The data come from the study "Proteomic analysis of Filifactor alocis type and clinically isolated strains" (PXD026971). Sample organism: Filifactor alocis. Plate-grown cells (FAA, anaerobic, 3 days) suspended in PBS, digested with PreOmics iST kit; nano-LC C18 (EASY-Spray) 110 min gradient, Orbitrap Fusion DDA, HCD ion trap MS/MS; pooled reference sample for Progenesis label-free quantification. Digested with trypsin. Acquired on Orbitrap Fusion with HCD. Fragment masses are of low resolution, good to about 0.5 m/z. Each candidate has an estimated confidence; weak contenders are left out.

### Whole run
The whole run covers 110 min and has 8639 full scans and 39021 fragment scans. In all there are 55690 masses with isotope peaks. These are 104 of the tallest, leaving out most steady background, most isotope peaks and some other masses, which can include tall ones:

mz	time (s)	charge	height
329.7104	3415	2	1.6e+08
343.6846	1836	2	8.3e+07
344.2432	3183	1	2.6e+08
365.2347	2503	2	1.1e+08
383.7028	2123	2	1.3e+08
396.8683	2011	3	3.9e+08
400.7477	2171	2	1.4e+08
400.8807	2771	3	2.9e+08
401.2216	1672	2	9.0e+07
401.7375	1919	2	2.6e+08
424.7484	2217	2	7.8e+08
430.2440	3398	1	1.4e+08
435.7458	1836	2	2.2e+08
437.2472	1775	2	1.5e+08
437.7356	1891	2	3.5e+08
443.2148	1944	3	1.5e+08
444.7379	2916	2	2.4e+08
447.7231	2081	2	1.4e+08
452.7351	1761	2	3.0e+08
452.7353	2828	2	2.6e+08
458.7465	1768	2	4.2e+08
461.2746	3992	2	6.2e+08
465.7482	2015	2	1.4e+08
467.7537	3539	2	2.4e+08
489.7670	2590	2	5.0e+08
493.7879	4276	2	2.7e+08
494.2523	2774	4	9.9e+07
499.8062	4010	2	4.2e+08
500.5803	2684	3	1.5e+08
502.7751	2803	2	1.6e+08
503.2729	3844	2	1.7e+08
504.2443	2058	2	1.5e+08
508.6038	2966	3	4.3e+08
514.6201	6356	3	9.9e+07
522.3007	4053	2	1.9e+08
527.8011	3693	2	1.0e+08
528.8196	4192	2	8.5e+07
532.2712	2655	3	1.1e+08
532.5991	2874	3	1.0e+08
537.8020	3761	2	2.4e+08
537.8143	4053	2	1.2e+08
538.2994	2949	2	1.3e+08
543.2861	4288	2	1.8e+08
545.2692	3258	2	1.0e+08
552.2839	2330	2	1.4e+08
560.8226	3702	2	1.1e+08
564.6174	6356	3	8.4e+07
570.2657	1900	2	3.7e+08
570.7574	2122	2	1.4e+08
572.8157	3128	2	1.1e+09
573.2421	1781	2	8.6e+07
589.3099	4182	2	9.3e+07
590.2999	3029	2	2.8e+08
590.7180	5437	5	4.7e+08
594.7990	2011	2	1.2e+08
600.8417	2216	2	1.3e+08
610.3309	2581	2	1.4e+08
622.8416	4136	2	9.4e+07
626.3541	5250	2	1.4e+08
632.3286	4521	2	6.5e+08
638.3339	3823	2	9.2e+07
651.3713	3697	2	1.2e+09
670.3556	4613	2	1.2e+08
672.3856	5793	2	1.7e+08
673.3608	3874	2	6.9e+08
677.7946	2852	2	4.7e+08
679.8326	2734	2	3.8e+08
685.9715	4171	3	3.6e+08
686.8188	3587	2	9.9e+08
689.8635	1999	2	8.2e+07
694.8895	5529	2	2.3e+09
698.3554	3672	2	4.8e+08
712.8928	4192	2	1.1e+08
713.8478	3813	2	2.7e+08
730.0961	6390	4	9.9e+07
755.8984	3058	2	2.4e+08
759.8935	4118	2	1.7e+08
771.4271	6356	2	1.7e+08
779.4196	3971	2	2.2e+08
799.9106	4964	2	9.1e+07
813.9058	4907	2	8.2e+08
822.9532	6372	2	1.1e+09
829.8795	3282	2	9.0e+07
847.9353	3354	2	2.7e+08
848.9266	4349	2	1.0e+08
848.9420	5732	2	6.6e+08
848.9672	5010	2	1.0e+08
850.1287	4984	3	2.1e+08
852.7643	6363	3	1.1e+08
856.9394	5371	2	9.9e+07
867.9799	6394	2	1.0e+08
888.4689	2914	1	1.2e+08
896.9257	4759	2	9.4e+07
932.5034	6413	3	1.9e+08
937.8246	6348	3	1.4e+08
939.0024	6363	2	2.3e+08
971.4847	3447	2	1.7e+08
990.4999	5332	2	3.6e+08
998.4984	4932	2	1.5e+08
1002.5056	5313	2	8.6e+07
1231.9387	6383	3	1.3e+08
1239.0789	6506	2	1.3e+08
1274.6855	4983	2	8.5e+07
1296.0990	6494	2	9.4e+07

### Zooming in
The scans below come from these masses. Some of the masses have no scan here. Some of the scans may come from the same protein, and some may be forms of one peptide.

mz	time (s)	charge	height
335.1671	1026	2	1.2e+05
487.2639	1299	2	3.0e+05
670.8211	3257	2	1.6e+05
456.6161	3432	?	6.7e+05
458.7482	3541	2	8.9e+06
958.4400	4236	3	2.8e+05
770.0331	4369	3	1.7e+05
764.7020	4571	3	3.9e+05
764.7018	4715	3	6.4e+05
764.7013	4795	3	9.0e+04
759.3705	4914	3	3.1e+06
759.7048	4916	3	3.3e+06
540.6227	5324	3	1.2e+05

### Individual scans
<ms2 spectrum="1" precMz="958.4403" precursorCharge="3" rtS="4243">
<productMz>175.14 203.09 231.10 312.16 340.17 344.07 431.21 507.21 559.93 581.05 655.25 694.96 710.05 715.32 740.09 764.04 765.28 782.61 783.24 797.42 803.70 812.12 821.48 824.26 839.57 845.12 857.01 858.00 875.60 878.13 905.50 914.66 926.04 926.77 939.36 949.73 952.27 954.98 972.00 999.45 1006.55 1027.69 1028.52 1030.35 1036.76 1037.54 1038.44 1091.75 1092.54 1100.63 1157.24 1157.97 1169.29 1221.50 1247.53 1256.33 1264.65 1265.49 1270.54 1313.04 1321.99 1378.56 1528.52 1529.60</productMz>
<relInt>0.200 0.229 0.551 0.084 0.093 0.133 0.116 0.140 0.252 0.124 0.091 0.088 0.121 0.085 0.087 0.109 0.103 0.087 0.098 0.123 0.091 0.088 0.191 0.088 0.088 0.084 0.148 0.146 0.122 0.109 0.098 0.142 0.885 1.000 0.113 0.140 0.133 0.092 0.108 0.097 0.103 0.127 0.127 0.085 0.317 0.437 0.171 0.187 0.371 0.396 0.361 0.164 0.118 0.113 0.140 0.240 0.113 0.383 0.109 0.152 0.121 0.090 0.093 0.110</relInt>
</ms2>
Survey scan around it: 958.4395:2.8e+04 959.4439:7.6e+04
Top hit: TEISELQEDDALTQYHTEYVGDSTK with an M+1 precursor
Reliability: 0.98
Other candidates: none
Protein: DUF4825 domain-containing protein (HMPREF0389_00818, D6GQ43)
Matched peaks: 203.09 (a2+), 231.10 (b2+), 344.07 (b3+), 431.21 (b4+), 507.21 (y5+), 655.25 (b6-H2O+), 821.48 (y14++), 857.01 (y15++), 905.50 (y16-H2O++), 914.66 (y16++), 952.27 (prec-H2O+++), 972.00 (y17++), 999.45 (y9+), 1036.76 (y18++), 1100.63 (y19++), 1157.24 (y20++), 1221.50 (y21++), 1265.49 (y22++), 1321.99 (y23++), 1528.52 (y13+), 1529.60 (y13+ isotope)

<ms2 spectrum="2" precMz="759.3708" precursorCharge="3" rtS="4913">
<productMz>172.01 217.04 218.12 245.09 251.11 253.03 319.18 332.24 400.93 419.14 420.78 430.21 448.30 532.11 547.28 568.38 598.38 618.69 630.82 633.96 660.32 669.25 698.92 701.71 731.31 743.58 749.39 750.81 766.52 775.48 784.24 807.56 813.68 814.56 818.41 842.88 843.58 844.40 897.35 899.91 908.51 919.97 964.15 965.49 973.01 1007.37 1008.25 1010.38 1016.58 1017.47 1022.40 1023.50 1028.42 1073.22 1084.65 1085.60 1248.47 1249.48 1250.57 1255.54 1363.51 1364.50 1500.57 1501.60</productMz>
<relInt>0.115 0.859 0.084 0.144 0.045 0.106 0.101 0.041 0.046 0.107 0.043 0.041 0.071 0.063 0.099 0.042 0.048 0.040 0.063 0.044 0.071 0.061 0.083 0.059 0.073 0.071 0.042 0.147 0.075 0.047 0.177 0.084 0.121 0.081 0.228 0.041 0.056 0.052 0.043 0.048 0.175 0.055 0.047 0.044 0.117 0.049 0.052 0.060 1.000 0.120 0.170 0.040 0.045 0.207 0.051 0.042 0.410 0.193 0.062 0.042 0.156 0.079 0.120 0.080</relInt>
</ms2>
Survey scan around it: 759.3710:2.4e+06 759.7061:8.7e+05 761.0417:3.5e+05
Top hit: MLSEMAIHDPEGFSALVETAK
Reliability: 0.99
Other candidates: none
Protein: Large ribosomal subunit protein bL20 (rplT, D6GPX6)
Matched peaks: 217.04 (a2+), 218.12 (y2+), 245.09 (b2+), 319.18 (y3+), 430.21 (y4-H2O+), 448.30 (y4+), 547.28 (y5+), 618.69 (b11-H2O++), 660.32 (y6+), 731.31 (y7+), 750.81 (y14++), 807.56 (y15++), 818.41 (y8+), 842.88 (y16++), 908.51 (y17++), 965.49 (y9+), 973.01 (y18++), 1010.38 (b9-H2O+), 1016.58 (y19++), 1022.40 (y10+), 1023.50 (y10+ isotope), 1028.42 (b9+), 1073.22 (y20++), 1248.47 (y12+), 1249.48 (y12+ isotope), 1363.51 (y13+), 1364.50 (y13+ isotope), 1500.57 (y14+), 1501.60 (y14+ isotope)

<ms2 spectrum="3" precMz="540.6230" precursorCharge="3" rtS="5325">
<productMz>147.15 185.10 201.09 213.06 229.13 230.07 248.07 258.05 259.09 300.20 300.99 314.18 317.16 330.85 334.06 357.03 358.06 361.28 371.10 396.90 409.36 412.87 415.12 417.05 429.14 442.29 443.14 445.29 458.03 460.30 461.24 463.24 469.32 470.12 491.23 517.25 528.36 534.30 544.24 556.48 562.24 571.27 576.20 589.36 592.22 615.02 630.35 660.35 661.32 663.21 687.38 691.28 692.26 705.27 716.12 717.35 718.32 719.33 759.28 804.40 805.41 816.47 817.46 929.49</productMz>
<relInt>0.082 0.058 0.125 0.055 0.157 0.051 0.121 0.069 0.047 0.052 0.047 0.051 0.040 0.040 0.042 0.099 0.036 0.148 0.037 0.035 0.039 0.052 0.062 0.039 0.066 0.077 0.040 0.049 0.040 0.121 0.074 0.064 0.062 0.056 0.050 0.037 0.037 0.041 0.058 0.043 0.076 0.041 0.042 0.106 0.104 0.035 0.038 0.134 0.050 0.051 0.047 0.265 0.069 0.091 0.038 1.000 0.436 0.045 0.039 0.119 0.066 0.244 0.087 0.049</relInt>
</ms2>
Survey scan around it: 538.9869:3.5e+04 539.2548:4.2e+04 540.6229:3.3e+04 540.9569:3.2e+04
Top hit: unidentified

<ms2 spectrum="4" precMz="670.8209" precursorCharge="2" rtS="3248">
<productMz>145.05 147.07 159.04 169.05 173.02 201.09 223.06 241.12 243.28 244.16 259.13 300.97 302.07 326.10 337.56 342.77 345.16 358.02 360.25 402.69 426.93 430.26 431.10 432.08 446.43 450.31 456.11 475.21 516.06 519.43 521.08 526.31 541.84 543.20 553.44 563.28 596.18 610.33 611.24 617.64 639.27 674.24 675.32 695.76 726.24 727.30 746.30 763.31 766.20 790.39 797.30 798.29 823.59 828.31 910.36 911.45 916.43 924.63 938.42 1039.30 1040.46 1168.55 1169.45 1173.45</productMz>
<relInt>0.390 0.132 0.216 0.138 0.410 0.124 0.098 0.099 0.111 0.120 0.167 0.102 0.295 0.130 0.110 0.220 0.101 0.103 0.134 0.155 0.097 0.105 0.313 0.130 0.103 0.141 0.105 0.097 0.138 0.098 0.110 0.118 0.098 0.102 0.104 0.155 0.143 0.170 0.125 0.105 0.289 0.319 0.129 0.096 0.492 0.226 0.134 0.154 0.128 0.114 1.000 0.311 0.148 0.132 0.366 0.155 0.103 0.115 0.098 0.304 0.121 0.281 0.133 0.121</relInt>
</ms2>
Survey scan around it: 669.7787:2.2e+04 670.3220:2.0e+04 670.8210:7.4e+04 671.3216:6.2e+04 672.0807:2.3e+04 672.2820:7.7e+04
Top hit: TAEEIASFTRES
Reliability: 0.99
Other candidates: none
Protein: DUF4825 domain-containing protein (HMPREF0389_00818, D6GQ43)
Matched peaks: 145.05 (a2+), 173.02 (b2+), 302.07 (b3+), 431.10 (b4+), 639.27 (y5+), 726.24 (y6+), 727.30 (y6+ isotope), 797.30 (y7+), 798.29 (y7+ isotope), 910.36 (y8+), 911.45 (y8+ isotope), 1039.30 (y9+), 1040.46 (y9+ isotope), 1168.55 (y10+), 1169.45 (y10+ isotope)

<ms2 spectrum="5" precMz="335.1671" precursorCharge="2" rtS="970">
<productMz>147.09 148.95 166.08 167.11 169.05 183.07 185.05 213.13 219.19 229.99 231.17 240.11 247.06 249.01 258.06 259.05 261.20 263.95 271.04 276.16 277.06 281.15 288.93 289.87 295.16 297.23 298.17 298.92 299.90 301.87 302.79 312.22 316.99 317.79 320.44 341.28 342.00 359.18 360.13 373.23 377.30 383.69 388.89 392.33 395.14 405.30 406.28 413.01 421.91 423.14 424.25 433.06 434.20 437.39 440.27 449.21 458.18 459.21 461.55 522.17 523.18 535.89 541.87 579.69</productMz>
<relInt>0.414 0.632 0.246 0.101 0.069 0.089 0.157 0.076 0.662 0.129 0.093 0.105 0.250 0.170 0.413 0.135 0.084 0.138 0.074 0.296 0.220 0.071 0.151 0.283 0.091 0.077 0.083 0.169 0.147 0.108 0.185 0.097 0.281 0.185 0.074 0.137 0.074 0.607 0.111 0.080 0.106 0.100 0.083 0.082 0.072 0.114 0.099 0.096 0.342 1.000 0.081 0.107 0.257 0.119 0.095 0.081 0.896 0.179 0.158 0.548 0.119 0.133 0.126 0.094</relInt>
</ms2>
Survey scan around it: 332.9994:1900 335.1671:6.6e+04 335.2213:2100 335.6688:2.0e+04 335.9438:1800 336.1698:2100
Top hit: unknown

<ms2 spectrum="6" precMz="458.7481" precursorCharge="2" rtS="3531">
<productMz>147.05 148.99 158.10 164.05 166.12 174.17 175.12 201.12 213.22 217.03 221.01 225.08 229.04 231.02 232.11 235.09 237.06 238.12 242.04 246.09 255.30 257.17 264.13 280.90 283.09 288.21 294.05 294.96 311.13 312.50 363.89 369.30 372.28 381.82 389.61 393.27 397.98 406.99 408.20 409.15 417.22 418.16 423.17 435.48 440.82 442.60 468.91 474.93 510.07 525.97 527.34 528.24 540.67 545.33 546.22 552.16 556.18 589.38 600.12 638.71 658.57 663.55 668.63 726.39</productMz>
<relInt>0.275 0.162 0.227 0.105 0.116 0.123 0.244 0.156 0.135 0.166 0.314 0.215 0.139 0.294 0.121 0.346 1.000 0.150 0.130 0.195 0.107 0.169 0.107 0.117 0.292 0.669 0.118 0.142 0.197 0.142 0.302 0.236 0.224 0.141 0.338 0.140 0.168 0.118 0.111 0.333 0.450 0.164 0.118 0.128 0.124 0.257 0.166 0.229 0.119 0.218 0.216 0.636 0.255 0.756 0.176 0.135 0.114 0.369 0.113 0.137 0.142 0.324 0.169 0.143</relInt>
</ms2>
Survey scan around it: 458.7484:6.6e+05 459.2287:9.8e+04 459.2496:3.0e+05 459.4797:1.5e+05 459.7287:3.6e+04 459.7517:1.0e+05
Top hit: unidentified

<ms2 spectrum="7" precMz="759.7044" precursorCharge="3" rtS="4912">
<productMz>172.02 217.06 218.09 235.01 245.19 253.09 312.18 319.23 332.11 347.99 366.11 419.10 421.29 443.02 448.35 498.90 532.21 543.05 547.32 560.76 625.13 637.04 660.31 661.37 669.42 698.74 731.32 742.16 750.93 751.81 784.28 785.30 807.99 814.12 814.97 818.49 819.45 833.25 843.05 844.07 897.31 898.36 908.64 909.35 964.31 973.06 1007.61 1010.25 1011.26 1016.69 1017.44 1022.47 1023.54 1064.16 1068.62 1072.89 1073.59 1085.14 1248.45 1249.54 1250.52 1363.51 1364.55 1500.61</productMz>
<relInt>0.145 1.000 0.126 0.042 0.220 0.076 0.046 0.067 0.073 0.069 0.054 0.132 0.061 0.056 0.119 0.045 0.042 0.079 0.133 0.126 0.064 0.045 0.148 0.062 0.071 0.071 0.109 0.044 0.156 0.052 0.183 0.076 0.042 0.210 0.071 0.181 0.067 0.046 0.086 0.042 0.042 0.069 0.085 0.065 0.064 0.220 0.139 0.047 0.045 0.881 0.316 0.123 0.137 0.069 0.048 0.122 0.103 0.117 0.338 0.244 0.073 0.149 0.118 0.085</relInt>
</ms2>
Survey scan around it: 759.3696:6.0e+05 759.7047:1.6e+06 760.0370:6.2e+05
Top hit: MLSEMAIHDPEGFSALVETAK with an M+1 precursor
Reliability: 0.99
Other candidates: none
Protein: Large ribosomal subunit protein bL20 (rplT, D6GPX6)
Matched peaks: 217.06 (a2+), 245.19 (b2+), 319.23 (y3+), 332.11 (b3+), 366.11 (y7++), 443.02 (b4-H2O+), 448.35 (y4+), 547.32 (y5+), 660.31 (y6+), 661.37 (y6+ isotope), 731.32 (y7+), 750.93 (y14++), 818.49 (y8+), 819.45 (y8+ isotope), 843.05 (y16++), 908.64 (y17++), 973.06 (y18++), 1007.61 (y19-H2O++), 1010.25 (b9-H2O+), 1016.69 (y19++), 1022.47 (y10+), 1064.16 (y20-H2O++), 1072.89 (y20++), 1248.45 (y12+), 1249.54 (y12+ isotope), 1363.51 (y13+), 1364.55 (y13+ isotope), 1500.61 (y14+)

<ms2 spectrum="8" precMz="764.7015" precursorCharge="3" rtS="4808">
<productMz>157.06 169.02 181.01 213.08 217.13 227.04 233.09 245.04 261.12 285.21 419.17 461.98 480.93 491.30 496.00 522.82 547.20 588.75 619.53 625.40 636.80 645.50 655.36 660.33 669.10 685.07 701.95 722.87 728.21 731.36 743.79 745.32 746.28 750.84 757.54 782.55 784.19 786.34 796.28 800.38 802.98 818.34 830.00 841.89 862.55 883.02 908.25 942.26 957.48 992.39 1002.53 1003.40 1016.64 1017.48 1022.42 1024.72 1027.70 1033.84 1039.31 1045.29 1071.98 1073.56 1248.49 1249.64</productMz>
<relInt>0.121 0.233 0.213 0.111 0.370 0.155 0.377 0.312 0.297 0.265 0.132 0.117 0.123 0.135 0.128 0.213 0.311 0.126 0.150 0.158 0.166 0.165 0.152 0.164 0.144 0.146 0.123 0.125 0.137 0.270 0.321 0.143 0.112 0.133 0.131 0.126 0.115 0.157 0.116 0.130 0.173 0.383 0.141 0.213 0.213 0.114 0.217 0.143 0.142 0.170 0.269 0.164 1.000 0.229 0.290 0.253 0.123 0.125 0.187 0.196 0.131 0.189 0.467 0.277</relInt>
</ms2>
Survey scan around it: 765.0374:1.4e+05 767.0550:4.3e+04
Against scan 2, this peptide measures about 15.99 Da heavier. Recurring here: that scan's y6+, y7+, y8+, y10+, y12+, y14++, y17++ and y19++. Moved by the same mass: scan 2's b2+ to 261.12.
Top hit: M[Oxidation]LSEMAIHDPEGFSALVETAK
Reliability: 0.80
Other candidates: MLSEM[Oxidation]AIHDPEGFSALVETAK (0.15)
Protein: Large ribosomal subunit protein bL20 (rplT, D6GPX6)
Matched peaks, assuming the first: 233.09 (a2+), 261.12 (b2+), 522.82 (b9++), 547.20 (y5+), 655.36 (b12-H2O++), 660.33 (y6+), 731.36 (y7+), 750.84 (y14++), 800.38 (y8-H2O+), 818.34 (y8+), 908.25 (y17++), 1016.64 (y19++), 1022.42 (y10+), 1073.56 (b20++), 1248.49 (y12+), 1249.64 (y12+ isotope)

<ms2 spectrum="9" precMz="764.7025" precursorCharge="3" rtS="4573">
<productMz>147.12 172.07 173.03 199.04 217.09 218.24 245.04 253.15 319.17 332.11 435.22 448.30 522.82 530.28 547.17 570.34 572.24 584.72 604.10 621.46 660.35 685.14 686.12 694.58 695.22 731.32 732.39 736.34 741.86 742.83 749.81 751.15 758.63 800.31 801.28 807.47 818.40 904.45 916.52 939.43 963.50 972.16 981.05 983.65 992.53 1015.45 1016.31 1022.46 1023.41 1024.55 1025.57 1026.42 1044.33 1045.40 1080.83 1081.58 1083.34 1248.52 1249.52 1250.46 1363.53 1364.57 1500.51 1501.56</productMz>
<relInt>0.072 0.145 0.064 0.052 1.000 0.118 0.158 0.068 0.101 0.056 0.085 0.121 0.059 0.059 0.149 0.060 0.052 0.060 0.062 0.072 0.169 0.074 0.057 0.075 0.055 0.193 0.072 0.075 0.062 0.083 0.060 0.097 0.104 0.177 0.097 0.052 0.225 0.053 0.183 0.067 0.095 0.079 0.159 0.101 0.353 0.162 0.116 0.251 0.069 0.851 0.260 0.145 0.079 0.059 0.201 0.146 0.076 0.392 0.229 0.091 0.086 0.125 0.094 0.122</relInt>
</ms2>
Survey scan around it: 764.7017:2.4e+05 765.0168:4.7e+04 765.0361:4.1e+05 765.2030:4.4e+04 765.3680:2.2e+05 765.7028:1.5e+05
Compared with scan 2, this peptide measures about 16.00 Da heavier. Recurring here: scan 2's y7+, y8+, y10+, y12+, y13+, y14+, y14++ and y15++. Moved by the same mass, divided by the ion's charge: scan 2's b9+ to 1044.33, y17++ to 916.52, y18++ to 981.05, y19++ to 1024.55, y20++ to 1080.83.
Top hit: MLSEM[Oxidation]AIHDPEGFSALVETAK
Reliability: 0.99
Other candidates: none
Protein: Large ribosomal subunit protein bL20 (rplT, D6GPX6)
Matched peaks: 147.12 (y1+), 217.09 (a2+), 245.04 (b2+), 319.17 (y3+), 332.11 (b3+), 448.30 (y4+), 522.82 (b9++), 530.28 (y5-NH3+), 547.17 (y5+), 660.35 (y6+), 731.32 (y7+), 732.39 (y7+ isotope), 741.86 (y14-H2O++), 751.15 (y14++), 758.63 (prec-H2O+++), 800.31 (y8-H2O+), 801.28 (y8-H2O+ isotope), 807.47 (y15++), 818.40 (y8+), 916.52 (y17++), 981.05 (y18++), 1015.45 (y19-H2O++), 1022.46 (y10+), 1023.41 (y10+ isotope), 1024.55 (y19++), 1044.33 (b9+), 1045.40 (b9+ isotope), 1080.83 (y20++), 1248.52 (y12+), 1249.52 (y12+ isotope), 1363.53 (y13+), 1500.51 (y14+)

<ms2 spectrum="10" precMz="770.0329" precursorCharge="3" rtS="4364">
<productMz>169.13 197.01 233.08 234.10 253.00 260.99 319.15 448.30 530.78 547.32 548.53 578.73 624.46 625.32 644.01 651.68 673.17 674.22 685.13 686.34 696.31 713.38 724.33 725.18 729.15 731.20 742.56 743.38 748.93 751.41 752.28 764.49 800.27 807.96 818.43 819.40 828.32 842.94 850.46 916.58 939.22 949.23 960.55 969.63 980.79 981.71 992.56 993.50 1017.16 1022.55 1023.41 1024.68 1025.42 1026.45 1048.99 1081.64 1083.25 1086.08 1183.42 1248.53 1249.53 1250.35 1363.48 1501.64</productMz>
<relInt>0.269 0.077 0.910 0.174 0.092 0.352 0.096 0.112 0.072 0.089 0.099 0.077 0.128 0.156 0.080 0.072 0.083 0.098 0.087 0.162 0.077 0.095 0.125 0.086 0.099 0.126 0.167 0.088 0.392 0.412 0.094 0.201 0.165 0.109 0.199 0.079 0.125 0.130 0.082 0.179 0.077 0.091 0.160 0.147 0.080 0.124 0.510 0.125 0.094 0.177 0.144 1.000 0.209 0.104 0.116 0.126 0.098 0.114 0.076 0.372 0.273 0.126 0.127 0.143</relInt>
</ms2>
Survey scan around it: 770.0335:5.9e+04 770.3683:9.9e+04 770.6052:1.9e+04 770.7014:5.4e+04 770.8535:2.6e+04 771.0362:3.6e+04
Against scan 9, the neutral mass is about 15.99 Da heavier. Recurring here: scan 9's y7+, y8+, y10+, y12+, y13+, y17++, y18++ and y19++. Shifted by that mass, divided by the ion's charge: scan 9's b2+ to 260.99, b9++ to 530.78.
Top hit: M[Oxidation]LSEM[Oxidation]AIHDPEGFSALVETAK
Reliability: 0.99
Other candidates: none
Protein: Large ribosomal subunit protein bL20 (rplT, D6GPX6)
Matched peaks: 233.08 (a2+), 260.99 (b2+), 319.15 (y3+), 448.30 (y4+), 530.78 (b9++), 547.32 (y5+), 625.32 (y12++), 644.01 (b11++), 713.38 (y7-H2O+), 731.20 (y7+), 818.43 (y8+), 819.40 (y8+ isotope), 842.94 (y16++), 916.58 (y17++), 980.79 (y18++), 1022.55 (y10+), 1023.41 (y10+ isotope), 1024.68 (y19++), 1248.53 (y12+), 1249.53 (y12+ isotope), 1363.48 (y13+)

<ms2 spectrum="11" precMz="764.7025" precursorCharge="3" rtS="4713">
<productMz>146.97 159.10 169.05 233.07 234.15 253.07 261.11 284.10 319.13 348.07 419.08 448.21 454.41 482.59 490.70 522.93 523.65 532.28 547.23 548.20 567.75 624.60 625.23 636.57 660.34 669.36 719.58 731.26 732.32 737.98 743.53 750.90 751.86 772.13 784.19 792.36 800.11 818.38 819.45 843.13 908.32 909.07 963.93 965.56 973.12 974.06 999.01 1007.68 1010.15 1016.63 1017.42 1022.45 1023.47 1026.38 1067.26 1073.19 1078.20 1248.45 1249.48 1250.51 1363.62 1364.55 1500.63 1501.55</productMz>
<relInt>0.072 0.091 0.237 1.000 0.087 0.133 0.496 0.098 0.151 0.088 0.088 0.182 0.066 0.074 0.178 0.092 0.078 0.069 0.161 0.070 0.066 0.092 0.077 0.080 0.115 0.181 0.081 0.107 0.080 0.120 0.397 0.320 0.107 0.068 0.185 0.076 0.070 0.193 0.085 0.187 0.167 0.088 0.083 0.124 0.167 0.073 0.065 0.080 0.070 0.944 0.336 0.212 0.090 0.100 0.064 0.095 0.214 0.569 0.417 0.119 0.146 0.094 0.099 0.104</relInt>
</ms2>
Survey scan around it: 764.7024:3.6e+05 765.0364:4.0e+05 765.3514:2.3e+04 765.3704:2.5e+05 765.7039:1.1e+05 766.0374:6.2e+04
Same precursor as scan 9, but 2 min later. A modification may sit on another residue here, which would move the fragments between the two sites. The peaks in common include scan 9's y6+, y7+, y8+, y10+, y12+, y13+, y14+ and y14++.
Top hit: M[Oxidation]LSEMAIHDPEGFSALVETAK
Reliability: 0.99
Other candidates: none
Protein: Large ribosomal subunit protein bL20 (rplT, D6GPX6)
Matched peaks: 146.97 (y1+), 233.07 (a2+), 261.11 (b2+), 319.13 (y3+), 348.07 (b3+), 448.21 (y4+), 522.93 (b9++), 547.23 (y5+), 548.20 (y5+ isotope), 624.60 (y12++), 660.34 (y6+), 731.26 (y7+), 737.98 (b13++), 750.90 (y14++), 772.13 (b14-H2O++), 792.36 (b7+), 818.38 (y8+), 819.45 (y8+ isotope), 843.13 (y16++), 908.32 (y17++), 963.93 (y18-H2O++), 965.56 (y9+), 973.12 (y18++), 1016.63 (y19++), 1022.45 (y10+), 1023.47 (y10+ isotope), 1026.38 (b9-H2O+), 1073.19 (y20++), 1248.45 (y12+), 1249.48 (y12+ isotope), 1363.62 (y13+), 1364.55 (y13+ isotope), 1500.63 (y14+), 1501.55 (y14+ isotope)

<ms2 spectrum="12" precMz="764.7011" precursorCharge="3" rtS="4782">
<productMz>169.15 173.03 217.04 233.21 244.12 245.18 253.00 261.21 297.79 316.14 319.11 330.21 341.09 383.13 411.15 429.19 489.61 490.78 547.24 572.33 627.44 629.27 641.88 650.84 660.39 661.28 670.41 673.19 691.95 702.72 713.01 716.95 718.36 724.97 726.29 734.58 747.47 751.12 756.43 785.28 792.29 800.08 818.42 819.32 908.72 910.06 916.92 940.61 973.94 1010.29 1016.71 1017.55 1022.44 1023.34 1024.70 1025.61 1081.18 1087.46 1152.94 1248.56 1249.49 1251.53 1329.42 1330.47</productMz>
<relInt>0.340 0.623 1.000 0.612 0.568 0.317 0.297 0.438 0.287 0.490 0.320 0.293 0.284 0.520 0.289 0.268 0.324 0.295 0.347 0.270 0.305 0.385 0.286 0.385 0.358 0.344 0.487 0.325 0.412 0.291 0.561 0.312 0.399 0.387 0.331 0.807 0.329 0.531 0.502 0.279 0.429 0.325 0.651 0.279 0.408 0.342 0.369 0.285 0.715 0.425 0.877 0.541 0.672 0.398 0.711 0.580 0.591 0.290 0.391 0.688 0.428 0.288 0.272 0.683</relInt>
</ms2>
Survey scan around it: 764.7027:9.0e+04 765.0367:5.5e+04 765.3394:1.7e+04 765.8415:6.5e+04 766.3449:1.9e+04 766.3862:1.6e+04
Same precursor as scan 9, but 3 min later. A modification may sit on another residue here, which would move the fragments between the two sites. Recurring here: scan 9's y3+, y5+, y6+, y8+, y10+, y12+ and y14++.
Top hit: M[Oxidation]LSEMAIHDPEGFSALVETAK
Reliability: 0.50
Other candidates: MLSEM[Oxidation]AIHDPEGFSALVETAK (0.40)
Protein: Large ribosomal subunit protein bL20 (rplT, D6GPX6)
Matched peaks, assuming the first: 261.21 (b2+), 319.11 (y3+), 547.24 (y5+), 660.39 (y6+), 751.12 (y14++), 792.29 (b7+), 818.42 (y8+), 819.32 (y8+ isotope), 908.72 (y17++), 1016.71 (y19++), 1022.44 (y10+), 1023.34 (y10+ isotope), 1248.56 (y12+), 1249.49 (y12+ isotope)

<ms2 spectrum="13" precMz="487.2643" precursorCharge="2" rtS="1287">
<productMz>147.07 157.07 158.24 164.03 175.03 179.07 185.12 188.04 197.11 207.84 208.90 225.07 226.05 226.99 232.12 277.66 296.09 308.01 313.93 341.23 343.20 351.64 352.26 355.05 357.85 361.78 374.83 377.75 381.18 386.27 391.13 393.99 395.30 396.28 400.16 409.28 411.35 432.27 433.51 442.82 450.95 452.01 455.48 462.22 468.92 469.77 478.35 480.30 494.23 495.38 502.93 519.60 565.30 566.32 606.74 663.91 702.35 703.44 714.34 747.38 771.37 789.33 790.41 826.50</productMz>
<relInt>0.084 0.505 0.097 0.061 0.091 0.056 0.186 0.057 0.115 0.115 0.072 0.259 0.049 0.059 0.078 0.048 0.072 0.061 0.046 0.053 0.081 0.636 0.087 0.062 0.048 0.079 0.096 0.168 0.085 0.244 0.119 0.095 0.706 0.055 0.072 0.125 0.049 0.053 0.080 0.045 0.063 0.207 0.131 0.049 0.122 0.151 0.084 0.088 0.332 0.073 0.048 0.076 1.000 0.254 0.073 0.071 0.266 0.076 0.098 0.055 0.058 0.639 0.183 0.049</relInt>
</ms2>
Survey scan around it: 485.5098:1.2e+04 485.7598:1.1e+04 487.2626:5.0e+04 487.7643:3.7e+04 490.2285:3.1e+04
Top hit: ALSHAYVGR
Reliability: 0.99
Other candidates: none
Protein: Large ribosomal subunit protein bL20 (rplT, D6GPX6)
Matched peaks: 157.07 (a2+), 175.03 (y1+), 185.12 (b2+), 232.12 (y2+), 351.64 (y6++), 381.18 (a4+), 395.30 (y7++), 409.28 (b4+), 452.01 (y8++), 462.22 (b5-H2O+), 478.35 (prec-H2O++), 480.30 (b5+), 494.23 (y4+), 495.38 (y4+ isotope), 565.30 (y5+), 566.32 (y5+ isotope), 702.35 (y6+), 703.44 (y6+ isotope), 714.34 (a7+), 789.33 (y7+), 790.41 (y7+ isotope)

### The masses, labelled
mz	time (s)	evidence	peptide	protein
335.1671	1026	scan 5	unlabelled	-
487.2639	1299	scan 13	ALSHAYVGR	rplT
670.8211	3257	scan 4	TAEEIASFTRES	DUF4825 domain-containing protein (D6GQ43)
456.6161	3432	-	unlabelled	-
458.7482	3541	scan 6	unlabelled	-
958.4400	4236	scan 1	TEISELQEDDALTQYHTEYVGDSTK with an M+1 precursor	DUF4825 domain-containing protein (D6GQ43)
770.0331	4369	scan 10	M[Oxidation]LSEM[Oxidation]AIHDPEGFSALVETAK	rplT
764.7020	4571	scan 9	MLSEM[Oxidation]AIHDPEGFSALVETAK	rplT
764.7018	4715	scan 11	M[Oxidation]LSEMAIHDPEGFSALVETAK	rplT
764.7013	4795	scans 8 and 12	M[Oxidation]LSEMAIHDPEGFSALVETAK (site uncertain)	rplT
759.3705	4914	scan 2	MLSEMAIHDPEGFSALVETAK	rplT
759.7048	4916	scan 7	MLSEMAIHDPEGFSALVETAK with an M+1 precursor	rplT
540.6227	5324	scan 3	unlabelled	-

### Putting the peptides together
- Scans 1 and 4: 2 peptides of DUF4825 domain-containing protein (HMPREF0389_00818, D6GQ43). These scans cover residues 27-51 and 122-133 of its 133 residues.
- Scans 2, 7, 8, 9, 10, 11, 12 and 13: 2 peptides of Large ribosomal subunit protein bL20 (rplT, D6GPX6). These scans cover residues 42-50 and 94-114 of its 117 residues.